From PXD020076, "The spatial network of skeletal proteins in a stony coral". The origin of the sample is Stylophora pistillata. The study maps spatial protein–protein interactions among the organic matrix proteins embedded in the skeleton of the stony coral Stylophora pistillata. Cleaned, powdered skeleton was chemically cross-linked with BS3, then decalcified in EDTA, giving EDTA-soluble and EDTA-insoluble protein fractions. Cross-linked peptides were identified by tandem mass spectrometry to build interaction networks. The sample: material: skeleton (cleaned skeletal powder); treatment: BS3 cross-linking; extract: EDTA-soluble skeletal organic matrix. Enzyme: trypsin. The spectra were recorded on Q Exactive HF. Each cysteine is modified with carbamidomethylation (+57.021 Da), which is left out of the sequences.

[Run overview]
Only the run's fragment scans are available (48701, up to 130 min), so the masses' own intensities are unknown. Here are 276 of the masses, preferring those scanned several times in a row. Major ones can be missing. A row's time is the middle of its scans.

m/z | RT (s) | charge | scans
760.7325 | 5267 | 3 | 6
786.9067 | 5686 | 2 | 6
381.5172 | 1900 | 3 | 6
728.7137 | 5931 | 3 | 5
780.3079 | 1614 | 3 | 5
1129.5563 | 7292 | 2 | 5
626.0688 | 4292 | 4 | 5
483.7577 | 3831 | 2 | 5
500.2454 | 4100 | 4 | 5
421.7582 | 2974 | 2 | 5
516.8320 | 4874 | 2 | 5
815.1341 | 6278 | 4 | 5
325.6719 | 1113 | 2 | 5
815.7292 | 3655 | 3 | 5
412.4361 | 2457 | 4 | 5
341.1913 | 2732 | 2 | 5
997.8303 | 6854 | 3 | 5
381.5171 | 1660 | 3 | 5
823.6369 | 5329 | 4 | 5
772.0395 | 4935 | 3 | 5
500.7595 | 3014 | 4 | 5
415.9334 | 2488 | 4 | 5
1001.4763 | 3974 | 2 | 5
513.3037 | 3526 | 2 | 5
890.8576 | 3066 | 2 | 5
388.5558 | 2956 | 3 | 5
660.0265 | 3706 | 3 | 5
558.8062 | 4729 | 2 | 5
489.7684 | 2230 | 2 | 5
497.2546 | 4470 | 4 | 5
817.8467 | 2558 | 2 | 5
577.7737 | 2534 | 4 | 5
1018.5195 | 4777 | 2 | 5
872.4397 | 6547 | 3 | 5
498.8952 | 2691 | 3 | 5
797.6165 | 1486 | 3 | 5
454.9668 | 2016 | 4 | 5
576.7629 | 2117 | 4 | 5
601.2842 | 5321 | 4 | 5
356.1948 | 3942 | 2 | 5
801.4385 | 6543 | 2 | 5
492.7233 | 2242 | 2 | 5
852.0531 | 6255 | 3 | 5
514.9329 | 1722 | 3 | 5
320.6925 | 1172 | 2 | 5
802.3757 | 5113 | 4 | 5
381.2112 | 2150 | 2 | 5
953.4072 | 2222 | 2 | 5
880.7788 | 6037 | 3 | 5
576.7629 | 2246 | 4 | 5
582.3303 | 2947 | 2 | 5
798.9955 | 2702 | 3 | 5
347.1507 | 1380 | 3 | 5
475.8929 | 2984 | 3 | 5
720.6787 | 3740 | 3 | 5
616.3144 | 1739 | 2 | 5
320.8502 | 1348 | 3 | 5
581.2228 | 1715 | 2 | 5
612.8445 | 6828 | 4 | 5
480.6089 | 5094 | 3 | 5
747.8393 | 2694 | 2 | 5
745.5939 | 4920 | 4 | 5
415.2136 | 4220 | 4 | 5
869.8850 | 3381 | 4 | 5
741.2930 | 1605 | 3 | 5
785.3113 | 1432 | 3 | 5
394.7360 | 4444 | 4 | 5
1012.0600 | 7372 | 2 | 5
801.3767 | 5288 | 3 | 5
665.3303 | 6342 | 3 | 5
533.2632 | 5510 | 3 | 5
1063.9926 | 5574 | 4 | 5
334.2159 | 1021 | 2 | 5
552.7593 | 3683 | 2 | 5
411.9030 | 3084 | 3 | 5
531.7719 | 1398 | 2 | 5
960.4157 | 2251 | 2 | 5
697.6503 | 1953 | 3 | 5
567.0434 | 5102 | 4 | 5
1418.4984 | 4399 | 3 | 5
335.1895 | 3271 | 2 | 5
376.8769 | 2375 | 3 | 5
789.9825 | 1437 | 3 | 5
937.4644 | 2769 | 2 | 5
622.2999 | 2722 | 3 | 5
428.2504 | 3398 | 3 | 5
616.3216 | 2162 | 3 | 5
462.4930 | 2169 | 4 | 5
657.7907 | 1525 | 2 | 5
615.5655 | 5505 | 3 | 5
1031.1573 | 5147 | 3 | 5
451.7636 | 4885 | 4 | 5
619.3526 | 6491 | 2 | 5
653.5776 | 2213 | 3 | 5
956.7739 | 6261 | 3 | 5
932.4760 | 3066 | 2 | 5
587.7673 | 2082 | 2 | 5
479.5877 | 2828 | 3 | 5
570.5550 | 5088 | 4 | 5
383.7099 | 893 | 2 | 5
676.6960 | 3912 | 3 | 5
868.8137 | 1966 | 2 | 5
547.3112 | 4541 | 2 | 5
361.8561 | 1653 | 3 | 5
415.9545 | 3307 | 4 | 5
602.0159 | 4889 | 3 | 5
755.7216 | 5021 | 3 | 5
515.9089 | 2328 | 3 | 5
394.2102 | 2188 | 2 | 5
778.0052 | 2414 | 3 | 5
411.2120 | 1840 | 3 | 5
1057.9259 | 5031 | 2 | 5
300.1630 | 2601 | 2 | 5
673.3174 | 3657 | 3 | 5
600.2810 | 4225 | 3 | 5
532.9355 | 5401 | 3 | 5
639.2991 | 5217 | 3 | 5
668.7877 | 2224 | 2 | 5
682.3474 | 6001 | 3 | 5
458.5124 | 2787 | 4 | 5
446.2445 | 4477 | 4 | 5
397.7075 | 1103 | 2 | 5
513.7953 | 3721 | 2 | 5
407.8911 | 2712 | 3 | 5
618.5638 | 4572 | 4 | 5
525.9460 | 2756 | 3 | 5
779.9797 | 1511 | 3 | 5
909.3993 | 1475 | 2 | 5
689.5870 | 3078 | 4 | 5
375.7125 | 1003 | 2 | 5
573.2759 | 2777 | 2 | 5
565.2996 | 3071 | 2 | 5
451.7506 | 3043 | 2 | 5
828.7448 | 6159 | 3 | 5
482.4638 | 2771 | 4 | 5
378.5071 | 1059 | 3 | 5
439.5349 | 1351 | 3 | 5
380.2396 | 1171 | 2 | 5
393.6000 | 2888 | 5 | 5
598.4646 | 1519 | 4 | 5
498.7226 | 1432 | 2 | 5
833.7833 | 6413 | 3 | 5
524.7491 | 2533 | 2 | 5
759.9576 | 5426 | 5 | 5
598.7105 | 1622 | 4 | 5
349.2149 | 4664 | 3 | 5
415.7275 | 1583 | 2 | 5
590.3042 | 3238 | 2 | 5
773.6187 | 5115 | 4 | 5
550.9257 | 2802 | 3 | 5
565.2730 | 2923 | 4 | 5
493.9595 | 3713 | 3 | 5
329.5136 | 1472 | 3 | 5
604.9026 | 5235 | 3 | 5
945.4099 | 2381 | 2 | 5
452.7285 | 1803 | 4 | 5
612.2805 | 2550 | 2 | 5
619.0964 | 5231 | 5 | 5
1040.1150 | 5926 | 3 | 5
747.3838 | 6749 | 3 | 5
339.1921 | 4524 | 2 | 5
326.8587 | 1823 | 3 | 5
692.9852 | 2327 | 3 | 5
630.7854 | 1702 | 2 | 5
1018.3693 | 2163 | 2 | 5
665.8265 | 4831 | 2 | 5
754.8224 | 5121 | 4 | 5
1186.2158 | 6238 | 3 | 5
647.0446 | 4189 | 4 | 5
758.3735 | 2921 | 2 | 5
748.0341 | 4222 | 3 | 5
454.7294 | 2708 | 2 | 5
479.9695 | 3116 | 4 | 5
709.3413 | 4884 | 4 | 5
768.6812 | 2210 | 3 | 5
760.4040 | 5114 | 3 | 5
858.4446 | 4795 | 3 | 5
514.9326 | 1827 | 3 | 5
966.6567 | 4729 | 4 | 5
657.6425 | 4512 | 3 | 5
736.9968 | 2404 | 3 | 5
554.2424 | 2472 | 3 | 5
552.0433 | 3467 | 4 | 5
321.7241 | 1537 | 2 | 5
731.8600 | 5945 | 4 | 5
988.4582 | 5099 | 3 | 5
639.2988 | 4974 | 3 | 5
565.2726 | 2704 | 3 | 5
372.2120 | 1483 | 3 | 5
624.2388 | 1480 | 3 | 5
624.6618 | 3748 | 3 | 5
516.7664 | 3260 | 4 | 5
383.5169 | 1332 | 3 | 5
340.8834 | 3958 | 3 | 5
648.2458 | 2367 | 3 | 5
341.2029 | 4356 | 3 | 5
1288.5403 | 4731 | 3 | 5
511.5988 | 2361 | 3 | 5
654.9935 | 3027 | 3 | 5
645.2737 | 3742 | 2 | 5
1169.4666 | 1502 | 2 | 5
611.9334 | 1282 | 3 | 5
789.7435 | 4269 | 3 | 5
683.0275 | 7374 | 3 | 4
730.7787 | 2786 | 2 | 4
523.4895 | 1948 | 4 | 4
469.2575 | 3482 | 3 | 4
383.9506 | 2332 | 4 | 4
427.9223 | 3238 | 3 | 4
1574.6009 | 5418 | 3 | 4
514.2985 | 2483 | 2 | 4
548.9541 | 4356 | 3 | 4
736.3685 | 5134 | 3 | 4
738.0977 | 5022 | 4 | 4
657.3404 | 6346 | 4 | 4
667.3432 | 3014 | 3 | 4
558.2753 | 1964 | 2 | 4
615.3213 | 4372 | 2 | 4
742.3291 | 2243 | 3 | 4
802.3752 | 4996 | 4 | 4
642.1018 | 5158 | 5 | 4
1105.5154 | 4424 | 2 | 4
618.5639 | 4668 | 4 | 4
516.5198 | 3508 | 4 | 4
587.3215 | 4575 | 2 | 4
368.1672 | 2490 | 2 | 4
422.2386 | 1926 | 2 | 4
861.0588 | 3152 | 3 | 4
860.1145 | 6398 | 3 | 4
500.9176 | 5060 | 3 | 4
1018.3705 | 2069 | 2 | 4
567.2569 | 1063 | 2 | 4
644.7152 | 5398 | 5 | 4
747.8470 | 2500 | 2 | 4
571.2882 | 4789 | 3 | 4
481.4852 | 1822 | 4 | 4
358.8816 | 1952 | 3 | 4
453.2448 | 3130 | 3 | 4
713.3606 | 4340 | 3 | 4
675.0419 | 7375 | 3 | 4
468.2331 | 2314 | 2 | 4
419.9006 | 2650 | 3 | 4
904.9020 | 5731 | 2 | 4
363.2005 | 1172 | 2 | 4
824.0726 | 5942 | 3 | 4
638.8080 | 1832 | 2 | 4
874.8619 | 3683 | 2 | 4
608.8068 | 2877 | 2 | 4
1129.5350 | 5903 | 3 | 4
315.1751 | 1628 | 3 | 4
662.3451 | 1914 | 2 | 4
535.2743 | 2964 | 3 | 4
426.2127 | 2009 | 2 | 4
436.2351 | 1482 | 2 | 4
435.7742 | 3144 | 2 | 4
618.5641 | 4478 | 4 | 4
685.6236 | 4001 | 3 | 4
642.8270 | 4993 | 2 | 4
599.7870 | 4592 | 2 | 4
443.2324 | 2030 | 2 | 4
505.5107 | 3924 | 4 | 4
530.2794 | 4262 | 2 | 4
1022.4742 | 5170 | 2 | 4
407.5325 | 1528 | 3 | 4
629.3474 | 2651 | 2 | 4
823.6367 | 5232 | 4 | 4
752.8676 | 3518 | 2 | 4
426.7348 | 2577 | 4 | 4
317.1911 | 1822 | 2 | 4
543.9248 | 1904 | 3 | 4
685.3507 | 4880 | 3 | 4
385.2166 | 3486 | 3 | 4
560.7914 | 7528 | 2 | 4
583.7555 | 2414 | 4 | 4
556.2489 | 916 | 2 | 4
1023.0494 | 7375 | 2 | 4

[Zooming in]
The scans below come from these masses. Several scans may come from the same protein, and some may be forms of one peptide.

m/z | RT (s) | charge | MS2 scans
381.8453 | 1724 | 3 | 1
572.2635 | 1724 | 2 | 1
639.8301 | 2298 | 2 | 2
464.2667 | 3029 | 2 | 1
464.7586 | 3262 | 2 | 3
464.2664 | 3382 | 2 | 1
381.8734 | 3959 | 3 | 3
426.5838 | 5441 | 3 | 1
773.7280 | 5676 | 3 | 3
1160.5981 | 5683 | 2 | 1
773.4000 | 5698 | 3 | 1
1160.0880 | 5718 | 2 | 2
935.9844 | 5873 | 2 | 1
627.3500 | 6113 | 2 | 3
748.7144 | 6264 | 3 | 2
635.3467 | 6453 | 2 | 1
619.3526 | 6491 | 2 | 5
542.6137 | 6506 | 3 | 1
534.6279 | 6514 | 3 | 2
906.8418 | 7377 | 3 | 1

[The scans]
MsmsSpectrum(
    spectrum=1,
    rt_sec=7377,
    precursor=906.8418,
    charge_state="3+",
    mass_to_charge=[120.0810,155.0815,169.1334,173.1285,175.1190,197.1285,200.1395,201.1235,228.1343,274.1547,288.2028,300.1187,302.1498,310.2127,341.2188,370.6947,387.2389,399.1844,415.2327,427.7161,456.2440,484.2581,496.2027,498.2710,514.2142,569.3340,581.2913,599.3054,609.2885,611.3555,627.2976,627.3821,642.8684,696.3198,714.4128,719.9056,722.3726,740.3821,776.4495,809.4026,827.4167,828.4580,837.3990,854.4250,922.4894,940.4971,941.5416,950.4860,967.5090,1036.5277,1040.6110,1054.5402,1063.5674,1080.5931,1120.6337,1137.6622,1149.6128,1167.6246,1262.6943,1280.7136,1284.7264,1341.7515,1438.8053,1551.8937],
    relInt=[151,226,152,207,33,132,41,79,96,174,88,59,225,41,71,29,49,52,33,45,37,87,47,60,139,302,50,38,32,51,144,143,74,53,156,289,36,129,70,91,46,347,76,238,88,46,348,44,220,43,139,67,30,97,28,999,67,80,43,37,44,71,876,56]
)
Call: unassigned

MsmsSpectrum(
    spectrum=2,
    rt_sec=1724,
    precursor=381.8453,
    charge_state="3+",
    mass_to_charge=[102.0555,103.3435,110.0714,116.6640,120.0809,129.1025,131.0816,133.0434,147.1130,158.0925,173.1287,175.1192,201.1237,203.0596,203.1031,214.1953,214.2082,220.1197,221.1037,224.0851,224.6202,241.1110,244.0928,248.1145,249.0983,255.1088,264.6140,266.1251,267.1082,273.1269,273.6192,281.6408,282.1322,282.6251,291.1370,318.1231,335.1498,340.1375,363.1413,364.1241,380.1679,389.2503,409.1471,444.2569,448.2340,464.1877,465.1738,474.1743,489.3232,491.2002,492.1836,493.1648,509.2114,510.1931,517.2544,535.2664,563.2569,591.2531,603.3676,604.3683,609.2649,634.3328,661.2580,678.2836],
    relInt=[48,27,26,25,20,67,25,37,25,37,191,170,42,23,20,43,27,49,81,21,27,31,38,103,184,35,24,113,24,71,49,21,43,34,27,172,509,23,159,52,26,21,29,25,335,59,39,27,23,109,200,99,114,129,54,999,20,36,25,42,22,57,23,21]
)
Call: EHNEVSICR 99%
From: Mucin-4 (MUC4, A0A2B4RR96)
Identified fragments:
ion	m/z
a1	102.06
imm(H)	110.07
imm(C(cam))	133.04
y1-NH3	158.09
int(SI-CO)	173.13
y1	175.12
int(SI)	201.12
y3^2+	224.62
int(NE)	244.09
b2-H2O	249.10
b2	267.11
y2-NH3	318.12
y2	335.15
b6-NH3^2+	340.14
b3-H2O	363.14
b3-NH3	364.12
y3	448.23
b4-H2O	492.18
b4-NH3	493.16
b4	510.19
y4-H2O	517.25
y4	535.27
b5-H2O	591.25
b5	609.26
y5	634.33
b6-H2O	678.28

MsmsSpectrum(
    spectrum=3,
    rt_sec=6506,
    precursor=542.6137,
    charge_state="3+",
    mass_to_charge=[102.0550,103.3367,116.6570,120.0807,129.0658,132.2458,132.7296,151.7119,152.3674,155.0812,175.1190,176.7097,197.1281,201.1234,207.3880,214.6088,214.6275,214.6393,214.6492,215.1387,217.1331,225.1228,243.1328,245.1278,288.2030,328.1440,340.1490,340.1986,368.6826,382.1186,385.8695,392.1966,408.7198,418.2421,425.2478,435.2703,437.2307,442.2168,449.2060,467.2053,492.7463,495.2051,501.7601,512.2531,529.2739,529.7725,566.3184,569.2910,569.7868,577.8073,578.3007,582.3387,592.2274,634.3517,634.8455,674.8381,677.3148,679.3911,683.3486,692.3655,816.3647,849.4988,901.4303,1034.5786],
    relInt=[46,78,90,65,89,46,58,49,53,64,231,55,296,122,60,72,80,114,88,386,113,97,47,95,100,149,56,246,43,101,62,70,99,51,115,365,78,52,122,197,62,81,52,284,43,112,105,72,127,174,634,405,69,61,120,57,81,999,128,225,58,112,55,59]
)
Call: EIDIPGQGLPFFLR plus an aluminium ion in place of three protons (+23.958 Da), site not determined 90%
From: Mucin-4 (MUC4, A0A2B4RR96)
Identified fragments:
ion	m/z
a1	102.06
imm(F)	120.08
int(PG)	155.08
y1	175.12
a2	215.14
int(PF-CO)	217.13
b2-H2O	225.12
b2	243.13
int(PF)	245.13
y2	288.20
y5^2+	340.20
b3	382.12
int(PFF)	392.20
y3-NH3	418.24
y7^2+	425.25
y3	435.27
a4	467.21
b4	495.21
y10^2+	566.32
y4	582.34
y5	679.39
y12-H2O^2+	683.35
y7	849.50
y9	1034.58

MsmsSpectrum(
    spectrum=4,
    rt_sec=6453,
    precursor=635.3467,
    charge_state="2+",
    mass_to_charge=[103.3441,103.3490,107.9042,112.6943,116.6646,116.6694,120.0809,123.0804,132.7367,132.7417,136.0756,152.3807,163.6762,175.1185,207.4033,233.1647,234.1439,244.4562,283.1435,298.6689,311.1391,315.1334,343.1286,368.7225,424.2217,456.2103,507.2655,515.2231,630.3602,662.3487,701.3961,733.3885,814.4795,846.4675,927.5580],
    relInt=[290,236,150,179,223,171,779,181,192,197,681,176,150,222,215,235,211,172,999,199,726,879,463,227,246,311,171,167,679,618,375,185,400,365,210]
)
Call: unidentified

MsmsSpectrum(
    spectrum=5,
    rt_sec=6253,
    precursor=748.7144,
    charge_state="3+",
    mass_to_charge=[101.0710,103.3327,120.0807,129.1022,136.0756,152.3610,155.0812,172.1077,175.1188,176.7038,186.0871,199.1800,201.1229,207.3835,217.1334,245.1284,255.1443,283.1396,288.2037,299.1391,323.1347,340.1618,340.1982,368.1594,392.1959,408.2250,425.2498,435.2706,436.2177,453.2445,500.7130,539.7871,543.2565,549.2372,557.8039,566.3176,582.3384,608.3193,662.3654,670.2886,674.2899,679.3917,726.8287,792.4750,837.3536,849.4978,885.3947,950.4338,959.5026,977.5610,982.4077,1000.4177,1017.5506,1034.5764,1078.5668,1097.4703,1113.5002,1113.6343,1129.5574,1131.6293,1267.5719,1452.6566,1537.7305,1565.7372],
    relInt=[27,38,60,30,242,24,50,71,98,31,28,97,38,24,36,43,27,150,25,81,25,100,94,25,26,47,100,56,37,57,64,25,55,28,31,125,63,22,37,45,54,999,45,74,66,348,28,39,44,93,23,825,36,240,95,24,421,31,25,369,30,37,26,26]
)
Call: no reliable match

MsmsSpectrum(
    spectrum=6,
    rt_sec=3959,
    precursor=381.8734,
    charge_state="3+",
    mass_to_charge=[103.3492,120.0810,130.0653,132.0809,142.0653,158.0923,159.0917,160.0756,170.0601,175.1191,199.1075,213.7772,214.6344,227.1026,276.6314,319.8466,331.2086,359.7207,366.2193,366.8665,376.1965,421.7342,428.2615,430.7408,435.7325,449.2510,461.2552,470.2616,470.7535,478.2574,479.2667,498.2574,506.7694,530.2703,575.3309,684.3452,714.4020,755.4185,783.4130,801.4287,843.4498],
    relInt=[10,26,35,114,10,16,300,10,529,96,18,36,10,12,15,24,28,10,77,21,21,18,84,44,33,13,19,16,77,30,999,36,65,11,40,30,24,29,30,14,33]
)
Call: WPERFPGVR 99%
From: Mucin-4 (MUC4, A0A2B4RR96)
Identified fragments:
ion	m/z
imm(F)	120.08
y1-NH3	158.09
imm(W)	159.09
y1	175.12
int(PE-CO)	199.11
y4^2+	214.63
int(PE)	227.10
b4-NH3^2+	276.63
y8^3+	319.85
y3	331.21
y6^2+	366.22
parent-NH3^3+	376.20
y7-H2O^2+	421.73
y4	428.26
y7^2+	430.74
y8-H2O^2+	470.26
y8-NH3^2+	470.75
y8^2+	479.27
int(PERF)	530.27
y5	575.33
int(PERFPG)	684.35
y6-NH3	714.40
y7-NH3	843.45

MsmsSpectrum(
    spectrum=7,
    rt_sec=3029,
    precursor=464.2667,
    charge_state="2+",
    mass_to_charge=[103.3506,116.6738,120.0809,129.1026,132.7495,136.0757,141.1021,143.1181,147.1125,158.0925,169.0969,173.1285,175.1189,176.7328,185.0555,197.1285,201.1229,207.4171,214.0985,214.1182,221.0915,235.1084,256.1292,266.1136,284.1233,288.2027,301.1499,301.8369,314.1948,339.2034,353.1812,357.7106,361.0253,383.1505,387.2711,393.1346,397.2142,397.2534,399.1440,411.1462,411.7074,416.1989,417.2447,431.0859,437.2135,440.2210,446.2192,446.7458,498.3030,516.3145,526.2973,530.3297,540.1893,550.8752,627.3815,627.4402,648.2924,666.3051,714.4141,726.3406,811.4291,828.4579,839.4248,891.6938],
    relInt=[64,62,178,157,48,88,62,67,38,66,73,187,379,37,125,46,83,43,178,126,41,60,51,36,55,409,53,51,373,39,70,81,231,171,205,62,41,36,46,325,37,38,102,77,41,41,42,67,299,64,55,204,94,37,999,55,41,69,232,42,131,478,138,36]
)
Call: VNSPLELR 99%
From: Mucin-4 (MUC4, A0A2B4RR96)
Identified fragments:
ion	m/z
y1-NH3	158.09
y1	175.12
b2	214.12
b3-NH3	284.12
y2	288.20
b3	301.15
y5^2+	314.19
y6^2+	357.71
y3	417.24
y4	530.33
y5	627.38
y6	714.41
y7-NH3	811.43
y7	828.46

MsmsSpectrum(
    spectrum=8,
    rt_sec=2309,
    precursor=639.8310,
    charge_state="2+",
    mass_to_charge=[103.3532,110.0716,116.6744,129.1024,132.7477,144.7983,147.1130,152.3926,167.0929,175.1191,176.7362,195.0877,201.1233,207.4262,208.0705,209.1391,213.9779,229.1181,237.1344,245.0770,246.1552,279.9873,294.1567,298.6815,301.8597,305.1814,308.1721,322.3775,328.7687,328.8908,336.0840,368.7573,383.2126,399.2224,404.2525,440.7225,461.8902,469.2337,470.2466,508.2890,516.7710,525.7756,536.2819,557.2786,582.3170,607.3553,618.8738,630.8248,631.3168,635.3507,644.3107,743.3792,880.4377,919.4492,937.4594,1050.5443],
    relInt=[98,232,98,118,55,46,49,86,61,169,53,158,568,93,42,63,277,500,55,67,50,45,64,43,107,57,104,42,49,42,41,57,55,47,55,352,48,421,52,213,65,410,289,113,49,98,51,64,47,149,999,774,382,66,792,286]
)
Call: DILGHVSSSHAR 99%
From: Mucin-4 (MUC4, A0A2B4RR96)
Identified fragments:
ion	m/z
imm(H)	110.07
int(GH-CO)	167.09
y1	175.12
int(GH)	195.09
a2	201.12
int(HV-CO)	209.14
b2	229.12
int(HV)	237.13
y2	246.16
int(GHV)	294.16
int(LGH)	308.17
y3	383.21
b4	399.22
y8^2+	440.72
y9^2+	469.23
y4	470.25
a5	508.29
y10-H2O^2+	516.77
y10^2+	525.78
b5	536.28
y5	557.28
y11^2+	582.32
a6	607.36
parent-H2O^2+	630.82
parent-NH3^2+	631.32
b6	635.35
y6	644.31
y7	743.38
y8	880.44
y9-H2O	919.45
y9	937.46
y10	1050.54

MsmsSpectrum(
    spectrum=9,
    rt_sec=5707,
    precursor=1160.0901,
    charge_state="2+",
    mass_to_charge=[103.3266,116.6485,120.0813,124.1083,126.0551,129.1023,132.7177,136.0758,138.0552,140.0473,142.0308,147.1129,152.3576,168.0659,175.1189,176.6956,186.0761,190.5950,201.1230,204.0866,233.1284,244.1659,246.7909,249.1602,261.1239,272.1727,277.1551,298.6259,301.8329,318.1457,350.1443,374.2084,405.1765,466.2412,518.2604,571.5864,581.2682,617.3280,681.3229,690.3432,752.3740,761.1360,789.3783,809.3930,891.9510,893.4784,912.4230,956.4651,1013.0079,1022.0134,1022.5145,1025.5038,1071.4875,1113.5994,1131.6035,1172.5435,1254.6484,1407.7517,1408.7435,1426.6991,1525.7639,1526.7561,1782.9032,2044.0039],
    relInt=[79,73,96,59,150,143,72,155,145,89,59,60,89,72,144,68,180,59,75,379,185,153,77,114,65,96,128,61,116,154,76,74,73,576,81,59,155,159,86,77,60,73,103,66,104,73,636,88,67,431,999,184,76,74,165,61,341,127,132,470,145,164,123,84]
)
Call: LYPYGSLVGDTKLPSFN[+0.9840]QYR 98%
From: Mucin-4 (MUC4, A0A2B4RR96)
Identified fragments:
ion	m/z
imm(F)	120.08
imm(Y)	136.08
y1	175.12
int(SL)	201.12
int(YP-CO)	233.13
a2	249.16
int(YP)	261.12
b2	277.16
int(PYG)	318.15
b3	374.21
int(PYGS)	405.18
y3	466.24
int(PYGSL)	518.26
y4	581.27
int(PYGSLV)	617.33
b6	681.32
y16^2+	891.95
b8	893.48
y7	912.42
y18-H2O^2+	1013.01
y18^2+	1022.01
y18^2+ M+1	1022.51
y8	1025.50
y10	1254.65
b13	1407.75
b13 M+1	1408.74
y12	1426.70
y13	1525.76
y13 M+1	1526.76
y16	1782.90

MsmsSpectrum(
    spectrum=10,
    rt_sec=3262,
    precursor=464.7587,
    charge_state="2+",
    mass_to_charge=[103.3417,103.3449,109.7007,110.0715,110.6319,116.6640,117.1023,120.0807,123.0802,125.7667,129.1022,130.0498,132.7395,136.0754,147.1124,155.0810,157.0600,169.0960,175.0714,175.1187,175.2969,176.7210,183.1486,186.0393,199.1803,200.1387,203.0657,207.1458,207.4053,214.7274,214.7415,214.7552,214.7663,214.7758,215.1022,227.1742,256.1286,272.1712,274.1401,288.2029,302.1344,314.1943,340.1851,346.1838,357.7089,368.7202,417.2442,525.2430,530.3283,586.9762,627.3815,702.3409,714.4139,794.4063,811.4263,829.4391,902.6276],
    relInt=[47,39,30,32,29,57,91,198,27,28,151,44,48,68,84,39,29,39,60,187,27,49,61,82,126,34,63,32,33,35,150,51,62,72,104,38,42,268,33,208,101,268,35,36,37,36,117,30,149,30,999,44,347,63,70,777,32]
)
Compared with scan 7, the neutral mass is about 0.98 Da heavier. Recurring here: that scan's y1, y2, y3, y4, y5, y5^2+, y6 and y6^2+. Shifted by that mass: that scan's b2 to 215.10, b3 to 302.13, y7 to 829.44.
Call: VN[+0.9840]SPLELR 99%
From: Mucin-4 (MUC4, A0A2B4RR96)
Identified fragments:
ion	m/z
int(N[+0.9840]S-CO)	175.07
y1	175.12
int(N[+0.9840]S)	203.07
b2	215.10
a3	274.14
y2	288.20
b3	302.13
y5^2+	314.19
int(PLE)	340.19
y6^2+	357.71
y3	417.24
y4	530.33
y5	627.38
y6	714.41
y7-H2O	811.43
y7	829.44

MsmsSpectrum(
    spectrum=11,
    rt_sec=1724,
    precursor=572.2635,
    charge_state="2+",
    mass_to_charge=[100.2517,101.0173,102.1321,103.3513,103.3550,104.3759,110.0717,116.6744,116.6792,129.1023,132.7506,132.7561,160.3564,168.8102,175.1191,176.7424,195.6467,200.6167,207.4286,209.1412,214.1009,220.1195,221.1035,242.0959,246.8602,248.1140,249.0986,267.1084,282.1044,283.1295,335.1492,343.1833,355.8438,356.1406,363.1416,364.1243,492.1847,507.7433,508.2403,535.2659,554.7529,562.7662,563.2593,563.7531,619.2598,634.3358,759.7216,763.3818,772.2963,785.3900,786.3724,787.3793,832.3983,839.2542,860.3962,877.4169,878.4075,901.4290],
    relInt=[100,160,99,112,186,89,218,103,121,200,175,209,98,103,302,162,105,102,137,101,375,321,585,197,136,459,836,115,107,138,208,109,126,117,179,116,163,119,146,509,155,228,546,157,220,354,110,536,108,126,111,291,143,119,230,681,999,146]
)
The same neutral mass as scan 2, at another charge and at about the same time. The peaks in common include scan 2's b2, y1, y2, y4 and y5.
Call: EHNEVSICR 99%
From: Mucin-4 (MUC4, A0A2B4RR96)
Identified fragments:
ion	m/z
imm(H)	110.07
y1	175.12
b2-H2O	249.10
b2	267.11
y2	335.15
b3-H2O	363.14
b3-NH3	364.12
b4-H2O	492.18
y8^2+	507.74
y8^2+ M+1	508.24
y4	535.27
parent-H2O^2+	563.26
parent-NH3^2+	563.75
y5	634.34
y6	763.38
y7-NH3	860.40
y7	877.42

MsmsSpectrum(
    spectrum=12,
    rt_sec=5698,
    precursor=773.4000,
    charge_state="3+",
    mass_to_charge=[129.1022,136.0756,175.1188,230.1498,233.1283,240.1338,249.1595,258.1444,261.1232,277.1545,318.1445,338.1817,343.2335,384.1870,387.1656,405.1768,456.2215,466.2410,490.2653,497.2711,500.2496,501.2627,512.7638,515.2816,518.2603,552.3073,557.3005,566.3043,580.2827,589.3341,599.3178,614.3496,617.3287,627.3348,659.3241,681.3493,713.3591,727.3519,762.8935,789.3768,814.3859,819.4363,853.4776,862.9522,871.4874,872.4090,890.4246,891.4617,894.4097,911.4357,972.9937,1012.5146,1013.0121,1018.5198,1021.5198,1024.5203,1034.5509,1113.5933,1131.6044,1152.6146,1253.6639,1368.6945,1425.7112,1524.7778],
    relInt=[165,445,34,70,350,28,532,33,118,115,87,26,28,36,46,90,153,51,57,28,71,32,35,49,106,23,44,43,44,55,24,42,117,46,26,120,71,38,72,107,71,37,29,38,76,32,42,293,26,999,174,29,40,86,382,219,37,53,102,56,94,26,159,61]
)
Relative to scan 9, this peptide measures about 0.99 Da lighter. The peaks in common include that scan's b2, y1 and y3. Moved by the same mass: scan 9's y4 to 580.28, y7 to 911.44, y8 to 1024.52, y10 to 1253.66, y12 to 1425.71.
Call: LYPYGSLVGDTKLPSFNQYR 99%
From: Mucin-4 (MUC4, A0A2B4RR96)
Identified fragments:
ion	m/z
imm(Y)	136.08
y1	175.12
int(TK)	230.15
int(YP-CO)	233.13
int(GSL-H2O)	240.13
a2	249.16
int(GSL)	258.14
int(YP)	261.12
b2	277.15
int(PYG)	318.14
y2	338.18
int(TKL)	343.23
int(PYGS)	405.18
y7^2+	456.22
y3	466.24
y8^2+	512.76
int(PYGSL)	518.26
y4	580.28
int(PYGSLV)	617.33
y10^2+	627.33
y18^3+	681.35
y12^2+	713.36
y5	727.35
y13^2+	762.89
y6	814.39
y14^2+	819.44
y15^2+	862.95
y16^2+	891.46
y7-NH3	894.41
y7	911.44
y17^2+	972.99
y18-H2O^2+	1012.51
y18-NH3^2+	1013.01
y18^2+	1021.52
y8	1024.52
y9	1152.61
y10	1253.66
y11	1368.69
y12	1425.71
y13	1524.78

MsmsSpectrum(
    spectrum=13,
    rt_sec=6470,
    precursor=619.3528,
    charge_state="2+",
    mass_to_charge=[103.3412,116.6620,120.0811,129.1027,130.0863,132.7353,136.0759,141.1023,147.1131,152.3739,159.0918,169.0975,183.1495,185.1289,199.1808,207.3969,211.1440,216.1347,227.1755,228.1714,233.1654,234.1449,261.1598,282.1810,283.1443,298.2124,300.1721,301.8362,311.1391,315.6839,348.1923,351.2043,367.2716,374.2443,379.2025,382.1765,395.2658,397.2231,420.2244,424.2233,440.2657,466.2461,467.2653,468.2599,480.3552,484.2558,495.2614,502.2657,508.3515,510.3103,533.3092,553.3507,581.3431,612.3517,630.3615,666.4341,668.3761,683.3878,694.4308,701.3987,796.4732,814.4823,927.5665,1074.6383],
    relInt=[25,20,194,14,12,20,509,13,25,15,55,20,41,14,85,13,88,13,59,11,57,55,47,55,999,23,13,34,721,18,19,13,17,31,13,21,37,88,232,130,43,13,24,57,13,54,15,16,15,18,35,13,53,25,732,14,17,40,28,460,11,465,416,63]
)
Call: YFILAPLWSK 99%
From: Mucin-4 (MUC4, A0A2B4RR96)
Identified fragments:
ion	m/z
imm(F)	120.08
y1-H2O	129.10
y1-NH3	130.09
imm(Y)	136.08
int(AP-CO)	141.10
y1	147.11
imm(W)	159.09
int(AP)	169.10
int(PL-CO)	183.15
int(LA)	185.13
int(IL-CO)	199.18
int(PL)	211.14
y2-H2O	216.13
int(IL)	227.18
int(FI-CO)	233.17
y2	234.14
int(FI)	261.16
int(LAP)	282.18
a2	283.14
int(ILA)	298.21
int(LW)	300.17
b2	311.14
y5^2+	315.68
y6^2+	351.20
int(FIL)	374.24
int(ILAP)	395.27
int(PLW)	397.22
y3	420.22
b3	424.22
int(APLW)	468.26
int(PLWS)	484.26
y4	533.31
y5-H2O	612.35
y5	630.36
y6-H2O	683.39
y6	701.40
y7-H2O	796.47
y7	814.48
y8	927.57
y9	1074.64

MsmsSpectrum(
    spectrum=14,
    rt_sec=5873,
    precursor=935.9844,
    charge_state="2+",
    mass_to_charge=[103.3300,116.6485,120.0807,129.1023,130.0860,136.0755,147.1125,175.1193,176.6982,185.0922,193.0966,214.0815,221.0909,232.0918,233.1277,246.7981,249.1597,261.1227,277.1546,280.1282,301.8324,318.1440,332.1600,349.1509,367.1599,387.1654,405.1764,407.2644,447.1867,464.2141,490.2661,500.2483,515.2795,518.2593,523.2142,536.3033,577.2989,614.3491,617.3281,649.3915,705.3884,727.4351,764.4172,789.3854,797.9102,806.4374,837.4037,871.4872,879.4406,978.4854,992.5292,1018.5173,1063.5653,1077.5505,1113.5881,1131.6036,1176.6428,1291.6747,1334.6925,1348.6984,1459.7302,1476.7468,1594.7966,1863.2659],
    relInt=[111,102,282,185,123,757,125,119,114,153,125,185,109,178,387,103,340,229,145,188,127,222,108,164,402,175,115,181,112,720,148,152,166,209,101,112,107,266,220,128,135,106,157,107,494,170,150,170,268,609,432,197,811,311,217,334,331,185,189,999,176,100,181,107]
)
Against scan 12, this peptide measures about 447.22 Da lighter. Recurring here: scan 12's b2. Moved by the same mass: that scan's y5 to 280.13 (y2 here), y6 to 367.16 (y3 here), y7 to 464.21 (y4 here), y8 to 577.30 (y5 here), y9 to 705.39 (y6 here).
Call: LYPYGSLVGDTKLPSFN 99%
From: Mucin-4 (MUC4, A0A2B4RR96)
Identified fragments:
ion	m/z
imm(F)	120.08
imm(Y)	136.08
a2	249.16
b2	277.15
y2	280.13
int(PYG)	318.14
int(PSF)	332.16
y3-H2O	349.15
y3	367.16
int(PYGS)	405.18
y4-NH3	447.19
y4	464.21
int(PYGSL)	518.26
y5	577.30
int(PYGSLV)	617.33
y6	705.39
y15-NH3^2+	789.39
y15^2+	797.91
y7	806.44
y16^2+	879.44
y9	978.49
y10	1077.55
y13	1334.69
y15	1594.80

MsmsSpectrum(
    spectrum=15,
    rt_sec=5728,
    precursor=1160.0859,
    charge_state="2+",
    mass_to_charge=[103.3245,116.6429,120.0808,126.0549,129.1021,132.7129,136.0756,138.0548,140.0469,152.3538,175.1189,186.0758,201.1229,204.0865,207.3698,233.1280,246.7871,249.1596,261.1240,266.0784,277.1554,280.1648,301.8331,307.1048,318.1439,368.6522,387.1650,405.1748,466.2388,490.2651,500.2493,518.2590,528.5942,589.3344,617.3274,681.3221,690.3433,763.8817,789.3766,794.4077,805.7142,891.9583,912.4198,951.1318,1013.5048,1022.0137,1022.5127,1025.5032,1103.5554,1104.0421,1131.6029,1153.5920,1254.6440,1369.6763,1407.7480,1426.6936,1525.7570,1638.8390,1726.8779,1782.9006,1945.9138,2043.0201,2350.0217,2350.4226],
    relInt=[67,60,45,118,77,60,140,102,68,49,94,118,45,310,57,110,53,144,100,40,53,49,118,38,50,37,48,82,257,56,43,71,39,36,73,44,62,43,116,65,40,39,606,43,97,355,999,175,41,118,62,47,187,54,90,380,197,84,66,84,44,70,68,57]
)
The same precursor as scan 9 and at about the same time. Shared peaks include scan 9's y7, y8, y10, y12, y13, y16, y16^2+ and y18^2+.
Call: LYPYGSLVGDTKLPSFN[+0.9840]QYR 95%
From: Mucin-4 (MUC4, A0A2B4RR96)
Identified fragments:
ion	m/z
imm(F)	120.08
imm(Y)	136.08
y1	175.12
int(SL)	201.12
int(YP-CO)	233.13
a2	249.16
int(YP)	261.12
b2	277.16
int(PYG)	318.14
int(PYGS)	405.17
y3	466.24
int(PYGSL)	518.26
int(PYGSLV)	617.33
b6	681.32
b7	794.41
y16^2+	891.96
y7	912.42
y18-NH3^2+	1013.50
y18^2+	1022.01
y8	1025.50
y19^2+	1103.56
y9	1153.59
y10	1254.64
y11	1369.68
b13	1407.75
y12	1426.69
y13	1525.76
y14	1638.84
y16	1782.90
y18	2043.02

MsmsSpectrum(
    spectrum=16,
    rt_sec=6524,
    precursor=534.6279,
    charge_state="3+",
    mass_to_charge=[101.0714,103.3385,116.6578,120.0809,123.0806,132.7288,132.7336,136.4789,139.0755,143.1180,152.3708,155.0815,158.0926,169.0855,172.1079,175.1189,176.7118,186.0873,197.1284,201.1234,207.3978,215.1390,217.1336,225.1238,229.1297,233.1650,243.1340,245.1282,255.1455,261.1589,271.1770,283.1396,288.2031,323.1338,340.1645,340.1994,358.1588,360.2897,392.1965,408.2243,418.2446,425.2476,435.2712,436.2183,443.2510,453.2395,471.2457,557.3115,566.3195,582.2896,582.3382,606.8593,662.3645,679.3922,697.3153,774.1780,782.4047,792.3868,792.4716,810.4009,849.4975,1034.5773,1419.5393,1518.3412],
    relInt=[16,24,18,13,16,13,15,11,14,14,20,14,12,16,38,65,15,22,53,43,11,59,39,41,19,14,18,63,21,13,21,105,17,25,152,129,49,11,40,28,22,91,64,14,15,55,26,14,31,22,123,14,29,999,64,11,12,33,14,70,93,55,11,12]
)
Relative to scan 3, the neutral mass is about 23.96 Da lighter. Shared peaks include that scan's y3, y4, y5, y5^2+, y7, y7^2+, y9 and y10^2+. Moved by the same mass: that scan's b3 to 358.16, b4 to 471.25.
Call: EIDIPGQGLPFFLR 99%
From: Mucin-4 (MUC4, A0A2B4RR96)
Identified fragments:
ion	m/z
imm(Q)	101.07
imm(F)	120.08
int(PG)	155.08
y1-NH3	158.09
y1	175.12
int(GQ)	186.09
a2	215.14
int(PF-CO)	217.13
b2-H2O	225.12
int(FL-CO)	233.17
b2	243.13
int(PF)	245.13
int(FL)	261.16
y2-NH3	271.18
int(PGQ)	283.14
y2	288.20
y5^2+	340.20
b3	358.16
int(PFF)	392.20
y3-NH3	418.24
y7^2+	425.25
y3	435.27
a4	443.25
b4	471.25
y10^2+	566.32
y4	582.34
y5-NH3	662.36
y5	679.39
a8	782.40
b8-H2O	792.39
y6	792.47
b8	810.40
y7	849.50
y9	1034.58

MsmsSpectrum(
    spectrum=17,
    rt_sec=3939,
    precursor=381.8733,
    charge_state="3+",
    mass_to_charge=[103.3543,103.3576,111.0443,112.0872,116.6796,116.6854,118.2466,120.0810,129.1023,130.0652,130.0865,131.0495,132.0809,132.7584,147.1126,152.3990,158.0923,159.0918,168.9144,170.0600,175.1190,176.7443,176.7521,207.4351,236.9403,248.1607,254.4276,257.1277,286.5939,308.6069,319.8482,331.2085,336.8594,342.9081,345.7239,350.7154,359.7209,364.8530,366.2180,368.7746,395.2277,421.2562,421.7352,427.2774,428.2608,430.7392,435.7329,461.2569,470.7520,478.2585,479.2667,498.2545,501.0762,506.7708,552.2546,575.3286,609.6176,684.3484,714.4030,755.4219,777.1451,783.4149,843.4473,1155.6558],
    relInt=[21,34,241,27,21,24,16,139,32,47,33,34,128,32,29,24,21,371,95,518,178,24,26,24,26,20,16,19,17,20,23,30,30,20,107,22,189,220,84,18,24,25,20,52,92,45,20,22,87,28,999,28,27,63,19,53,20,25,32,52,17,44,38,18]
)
Same precursor as scan 6 and at about the same time. The peaks in common include that scan's y1, y3, y4, y5, y6^2+, y7^2+, y8^2+ and y8^3+.
Call: WPERFPGVR 99%
From: Mucin-4 (MUC4, A0A2B4RR96)
Identified fragments:
ion	m/z
imm(R-NH3)	112.09
imm(F)	120.08
y1-NH3	158.09
imm(W)	159.09
y1	175.12
y8^3+	319.85
y3	331.21
y6^2+	366.22
y7-H2O^2+	421.74
y4	428.26
y7^2+	430.74
y8-NH3^2+	470.75
y8^2+	479.27
b4-NH3	552.25
y5	575.33
int(PERFPG)	684.35
y6-NH3	714.40
y7-NH3	843.45

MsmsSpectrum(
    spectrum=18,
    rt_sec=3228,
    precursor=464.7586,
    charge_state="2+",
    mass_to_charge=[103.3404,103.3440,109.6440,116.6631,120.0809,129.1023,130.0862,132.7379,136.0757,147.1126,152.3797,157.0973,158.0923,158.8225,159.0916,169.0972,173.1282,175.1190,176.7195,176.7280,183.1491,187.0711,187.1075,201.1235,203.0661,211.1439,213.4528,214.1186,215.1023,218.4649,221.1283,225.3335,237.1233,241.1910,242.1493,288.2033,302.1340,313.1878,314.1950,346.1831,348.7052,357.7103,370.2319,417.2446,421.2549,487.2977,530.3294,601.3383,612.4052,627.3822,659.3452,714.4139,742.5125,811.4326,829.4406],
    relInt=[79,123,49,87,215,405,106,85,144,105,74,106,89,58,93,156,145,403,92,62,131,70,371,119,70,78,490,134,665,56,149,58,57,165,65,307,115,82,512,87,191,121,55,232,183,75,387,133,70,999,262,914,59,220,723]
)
Same precursor as scan 10. Recurring here: scan 10's y2, y3, y4, y5, y5^2+, y6, y6^2+ and y7.
Call: VN[+0.9840]SPLELR 99%
From: Mucin-4 (MUC4, A0A2B4RR96)
Identified fragments:
ion	m/z
y1-NH3	158.09
y1	175.12
int(PL-CO)	183.15
a2	187.11
int(N[+0.9840]S)	203.07
int(PL)	211.14
b2	215.10
y2	288.20
b3	302.13
y5^2+	314.20
y6-H2O^2+	348.71
y6^2+	357.71
y3	417.24
y4	530.33
y5	627.38
y6	714.41
y7-H2O	811.43
y7	829.44

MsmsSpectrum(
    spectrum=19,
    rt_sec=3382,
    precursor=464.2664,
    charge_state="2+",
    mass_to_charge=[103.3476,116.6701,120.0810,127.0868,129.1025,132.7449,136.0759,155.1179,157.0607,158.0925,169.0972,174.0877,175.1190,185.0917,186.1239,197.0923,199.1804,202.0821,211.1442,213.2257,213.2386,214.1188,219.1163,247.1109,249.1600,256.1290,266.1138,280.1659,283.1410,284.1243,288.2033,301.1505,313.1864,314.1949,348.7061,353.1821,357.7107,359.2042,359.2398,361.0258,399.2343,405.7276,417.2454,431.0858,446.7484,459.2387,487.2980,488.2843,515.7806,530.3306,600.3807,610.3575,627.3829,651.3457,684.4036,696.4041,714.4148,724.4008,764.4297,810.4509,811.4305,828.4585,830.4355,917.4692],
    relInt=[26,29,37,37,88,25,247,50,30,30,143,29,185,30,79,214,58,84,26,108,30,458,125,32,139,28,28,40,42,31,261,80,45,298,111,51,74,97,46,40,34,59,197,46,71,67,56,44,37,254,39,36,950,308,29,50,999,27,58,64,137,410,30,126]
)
The same precursor as scan 7, but 6 min later. Recurring here: scan 7's y2, y3, y4, y5, y5^2+, y6, y6^2+ and y7.
Call: VNSPLELR 99%
From: Mucin-4 (MUC4, A0A2B4RR96)
Identified fragments:
ion	m/z
y1-NH3	158.09
int(NS-CO)	174.09
y1	175.12
int(SP)	185.09
a2	186.12
b2-NH3	197.09
int(NS)	202.08
int(PL)	211.14
b2	214.12
b3-H2O	283.14
b3-NH3	284.12
y2	288.20
b3	301.15
y5^2+	314.19
y6-H2O^2+	348.71
y6^2+	357.71
y3-H2O	399.23
y7-H2O^2+	405.73
y3	417.25
y4	530.33
y5-NH3	610.36
y5	627.38
y6-H2O	696.40
y6	714.41
y7-H2O	810.45
y7-NH3	811.43
y7	828.46

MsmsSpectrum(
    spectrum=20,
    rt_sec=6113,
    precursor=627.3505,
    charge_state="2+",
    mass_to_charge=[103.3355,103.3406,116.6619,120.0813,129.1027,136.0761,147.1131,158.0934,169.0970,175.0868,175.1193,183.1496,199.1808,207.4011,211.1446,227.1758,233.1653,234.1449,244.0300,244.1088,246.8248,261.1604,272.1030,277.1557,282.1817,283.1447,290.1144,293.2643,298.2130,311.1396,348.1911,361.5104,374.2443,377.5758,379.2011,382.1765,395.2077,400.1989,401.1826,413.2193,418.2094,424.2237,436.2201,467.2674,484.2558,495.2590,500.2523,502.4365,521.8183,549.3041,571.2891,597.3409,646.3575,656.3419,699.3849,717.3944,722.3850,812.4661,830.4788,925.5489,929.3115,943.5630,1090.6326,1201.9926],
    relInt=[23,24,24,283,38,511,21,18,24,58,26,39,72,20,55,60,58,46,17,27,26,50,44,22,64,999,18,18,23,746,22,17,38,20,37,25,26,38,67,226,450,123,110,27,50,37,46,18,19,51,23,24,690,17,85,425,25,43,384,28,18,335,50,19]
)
Compared with scan 13, the neutral mass is about 16.00 Da heavier. The peaks in common include scan 13's b2, b3, y1 and y2. Shifted by that mass: scan 13's y3 to 436.22, y4 to 549.30, y5 to 646.36, y6 to 717.39, y7 to 830.48.
Call: YFILAPLW[+15.9949]SK 90%
From: Mucin-4 (MUC4, A0A2B4RR96)
Identified fragments:
ion	m/z
imm(F)	120.08
y1-H2O	129.10
imm(Y)	136.08
y1	147.11
int(AP)	169.10
int(PL-CO)	183.15
int(IL-CO)	199.18
int(PL)	211.14
int(IL)	227.18
int(FI-CO)	233.17
y2	234.14
int(FI)	261.16
int(W[+15.9949]S-H2O)	272.10
int(LAP)	282.18
a2	283.14
int(W[+15.9949]S)	290.11
int(ILA)	298.21
b2	311.14
int(FIL)	374.24
int(PLW[+15.9949])	413.22
y3-H2O	418.21
b3	424.22
y3	436.22
int(APLW[+15.9949])	484.26
int(PLW[+15.9949]S)	500.25
y4	549.30
y5	646.36
y6-H2O	699.38
y6	717.39
y7-H2O	812.47
y7	830.48
y8-H2O	925.55
y8	943.56
y9	1090.63

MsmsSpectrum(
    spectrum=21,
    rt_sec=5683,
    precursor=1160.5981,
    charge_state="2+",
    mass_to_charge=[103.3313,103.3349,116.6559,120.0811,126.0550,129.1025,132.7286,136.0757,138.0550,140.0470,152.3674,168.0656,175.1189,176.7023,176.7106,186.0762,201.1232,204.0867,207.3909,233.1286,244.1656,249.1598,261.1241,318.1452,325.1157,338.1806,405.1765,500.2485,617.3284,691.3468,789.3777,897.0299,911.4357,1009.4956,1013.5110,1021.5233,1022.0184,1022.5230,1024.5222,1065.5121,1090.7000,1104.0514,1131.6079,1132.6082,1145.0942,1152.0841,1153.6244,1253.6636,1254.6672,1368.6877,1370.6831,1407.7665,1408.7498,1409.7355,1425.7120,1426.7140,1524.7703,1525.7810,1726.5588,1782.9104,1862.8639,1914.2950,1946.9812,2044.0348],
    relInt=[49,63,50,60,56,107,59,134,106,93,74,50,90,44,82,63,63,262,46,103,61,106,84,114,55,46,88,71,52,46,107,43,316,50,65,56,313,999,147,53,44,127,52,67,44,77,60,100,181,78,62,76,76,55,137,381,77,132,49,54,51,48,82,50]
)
Call: LYPYGSLVGDTKLPSFNQYR isolated at M+2 90%
From: Mucin-4 (MUC4, A0A2B4RR96)
Identified fragments:
ion	m/z
imm(F)	120.08
imm(Y)	136.08
y1	175.12
a2	249.16
int(PYG)	318.15
y2	338.18
int(PYGS)	405.18
int(PYGSLV)	617.33
y7	911.44
y18^2+	1021.52
y18^2+ M+1	1022.02
y18^2+ M+2	1022.52
y8	1024.52
b10	1065.51
y10	1253.66
y10 M+1	1254.67
y11	1368.69
b13	1407.77
y12	1425.71
y12 M+1	1426.71
y13	1524.77
y13 M+1	1525.78

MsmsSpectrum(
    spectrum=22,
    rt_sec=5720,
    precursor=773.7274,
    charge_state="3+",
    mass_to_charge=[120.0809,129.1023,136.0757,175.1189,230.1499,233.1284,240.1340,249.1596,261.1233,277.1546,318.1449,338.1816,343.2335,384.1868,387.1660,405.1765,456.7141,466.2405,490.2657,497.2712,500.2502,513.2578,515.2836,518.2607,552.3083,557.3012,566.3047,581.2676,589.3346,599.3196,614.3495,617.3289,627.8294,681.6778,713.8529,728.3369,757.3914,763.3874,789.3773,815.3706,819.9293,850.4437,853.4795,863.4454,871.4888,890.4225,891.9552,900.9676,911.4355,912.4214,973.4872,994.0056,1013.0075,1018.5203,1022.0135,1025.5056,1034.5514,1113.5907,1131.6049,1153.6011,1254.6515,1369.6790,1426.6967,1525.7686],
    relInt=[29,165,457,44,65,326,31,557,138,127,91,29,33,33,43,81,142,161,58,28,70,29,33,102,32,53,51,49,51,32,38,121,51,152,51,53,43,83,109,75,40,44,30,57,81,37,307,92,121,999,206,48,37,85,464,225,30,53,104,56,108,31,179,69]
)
Same neutral mass as scan 15, in a different charge state and at about the same time. Recurring here: that scan's y8, y9, y10, y11, y12, y13, y16^2+ and y18^2+.
Call: LYPYGSLVGDTKLPSFN[+0.9840]QYR 98%
From: Mucin-4 (MUC4, A0A2B4RR96)
Identified fragments:
ion	m/z
imm(F)	120.08
imm(Y)	136.08
y1	175.12
int(TK)	230.15
int(YP-CO)	233.13
a2	249.16
int(YP)	261.12
b2	277.15
int(PYG)	318.14
y2	338.18
int(TKL)	343.23
int(PYGS)	405.18
y7^2+	456.71
y3	466.24
y8^2+	513.26
int(PYGSL)	518.26
y4	581.27
int(PYGSLV)	617.33
y10^2+	627.83
y18^3+	681.68
y12^2+	713.85
y5	728.34
y13^2+	763.39
y6	815.37
y14^2+	819.93
y15^2+	863.45
y16^2+	891.96
y7	912.42
y17^2+	973.49
y18-H2O^2+	1013.01
y18^2+	1022.01
y8	1025.51
y9	1153.60
y10	1254.65
y11	1369.68
y12	1426.70
y13	1525.77

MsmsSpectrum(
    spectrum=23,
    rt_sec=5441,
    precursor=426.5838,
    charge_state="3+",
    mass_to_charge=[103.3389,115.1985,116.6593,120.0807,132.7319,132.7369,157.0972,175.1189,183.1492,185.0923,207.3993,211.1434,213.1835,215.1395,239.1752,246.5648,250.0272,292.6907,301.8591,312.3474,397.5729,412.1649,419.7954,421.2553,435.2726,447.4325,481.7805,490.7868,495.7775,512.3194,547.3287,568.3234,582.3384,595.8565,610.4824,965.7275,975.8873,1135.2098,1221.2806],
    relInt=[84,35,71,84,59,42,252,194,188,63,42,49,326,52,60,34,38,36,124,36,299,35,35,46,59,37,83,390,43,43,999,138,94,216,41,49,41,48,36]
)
Call: SPLELRFFIR 99%
From: Mucin-4 (MUC4, A0A2B4RR96)
Identified fragments:
ion	m/z
imm(F)	120.08
a2	157.10
y1	175.12
int(PL-CO)	183.15
b2	185.09
int(PL)	211.14
y9^3+	397.57
y3	435.27
y7-H2O^2+	481.78
y7^2+	490.79
b8^2+	495.78
int(LELR)	512.32
y8^2+	547.33
y4	582.34
y9^2+	595.86

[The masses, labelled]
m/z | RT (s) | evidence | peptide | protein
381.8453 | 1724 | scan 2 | EHNEVSICR | MUC4
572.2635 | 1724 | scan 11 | EHNEVSICR | MUC4
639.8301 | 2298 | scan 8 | DILGHVSSSHAR | MUC4
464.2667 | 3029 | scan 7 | VNSPLELR | MUC4
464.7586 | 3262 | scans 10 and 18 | VN[+0.9840]SPLELR | MUC4
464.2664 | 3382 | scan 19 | VNSPLELR | MUC4
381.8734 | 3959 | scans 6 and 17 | WPERFPGVR | MUC4
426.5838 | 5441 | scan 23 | SPLELRFFIR | MUC4
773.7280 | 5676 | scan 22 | LYPYGSLVGDTKLPSFN[+0.9840]QYR | MUC4
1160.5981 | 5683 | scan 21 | LYPYGSLVGDTKLPSFNQYR isolated at M+2 | MUC4
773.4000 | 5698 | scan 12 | LYPYGSLVGDTKLPSFNQYR | MUC4
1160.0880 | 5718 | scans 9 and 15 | LYPYGSLVGDTKLPSFN[+0.9840]QYR | MUC4
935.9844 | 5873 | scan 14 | LYPYGSLVGDTKLPSFN | MUC4
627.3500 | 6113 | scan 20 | YFILAPLW[+15.9949]SK | MUC4
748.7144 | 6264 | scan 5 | unlabelled | -
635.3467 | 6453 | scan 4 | unlabelled | -
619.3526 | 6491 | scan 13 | YFILAPLWSK | MUC4
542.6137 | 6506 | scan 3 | EIDIPGQGLPFFLR plus an aluminium ion in place of three protons (+23.958 Da), site not determined | MUC4
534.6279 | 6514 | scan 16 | EIDIPGQGLPFFLR | MUC4
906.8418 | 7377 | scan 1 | unlabelled | -

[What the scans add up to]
- Scans 2, 3, 6, 7, 8, 9, 10, 11, 12, 13, 14, 15, 16, 17, 18, 19, 20, 21, 22 and 23: 9 peptides of Mucin-4 (MUC4, A0A2B4RR96). These scans cover residues 1531-1542, 2115-2134, 2139-2161, 2175-2183, 2193-2202 and 2227-2238 of its 3579 residues.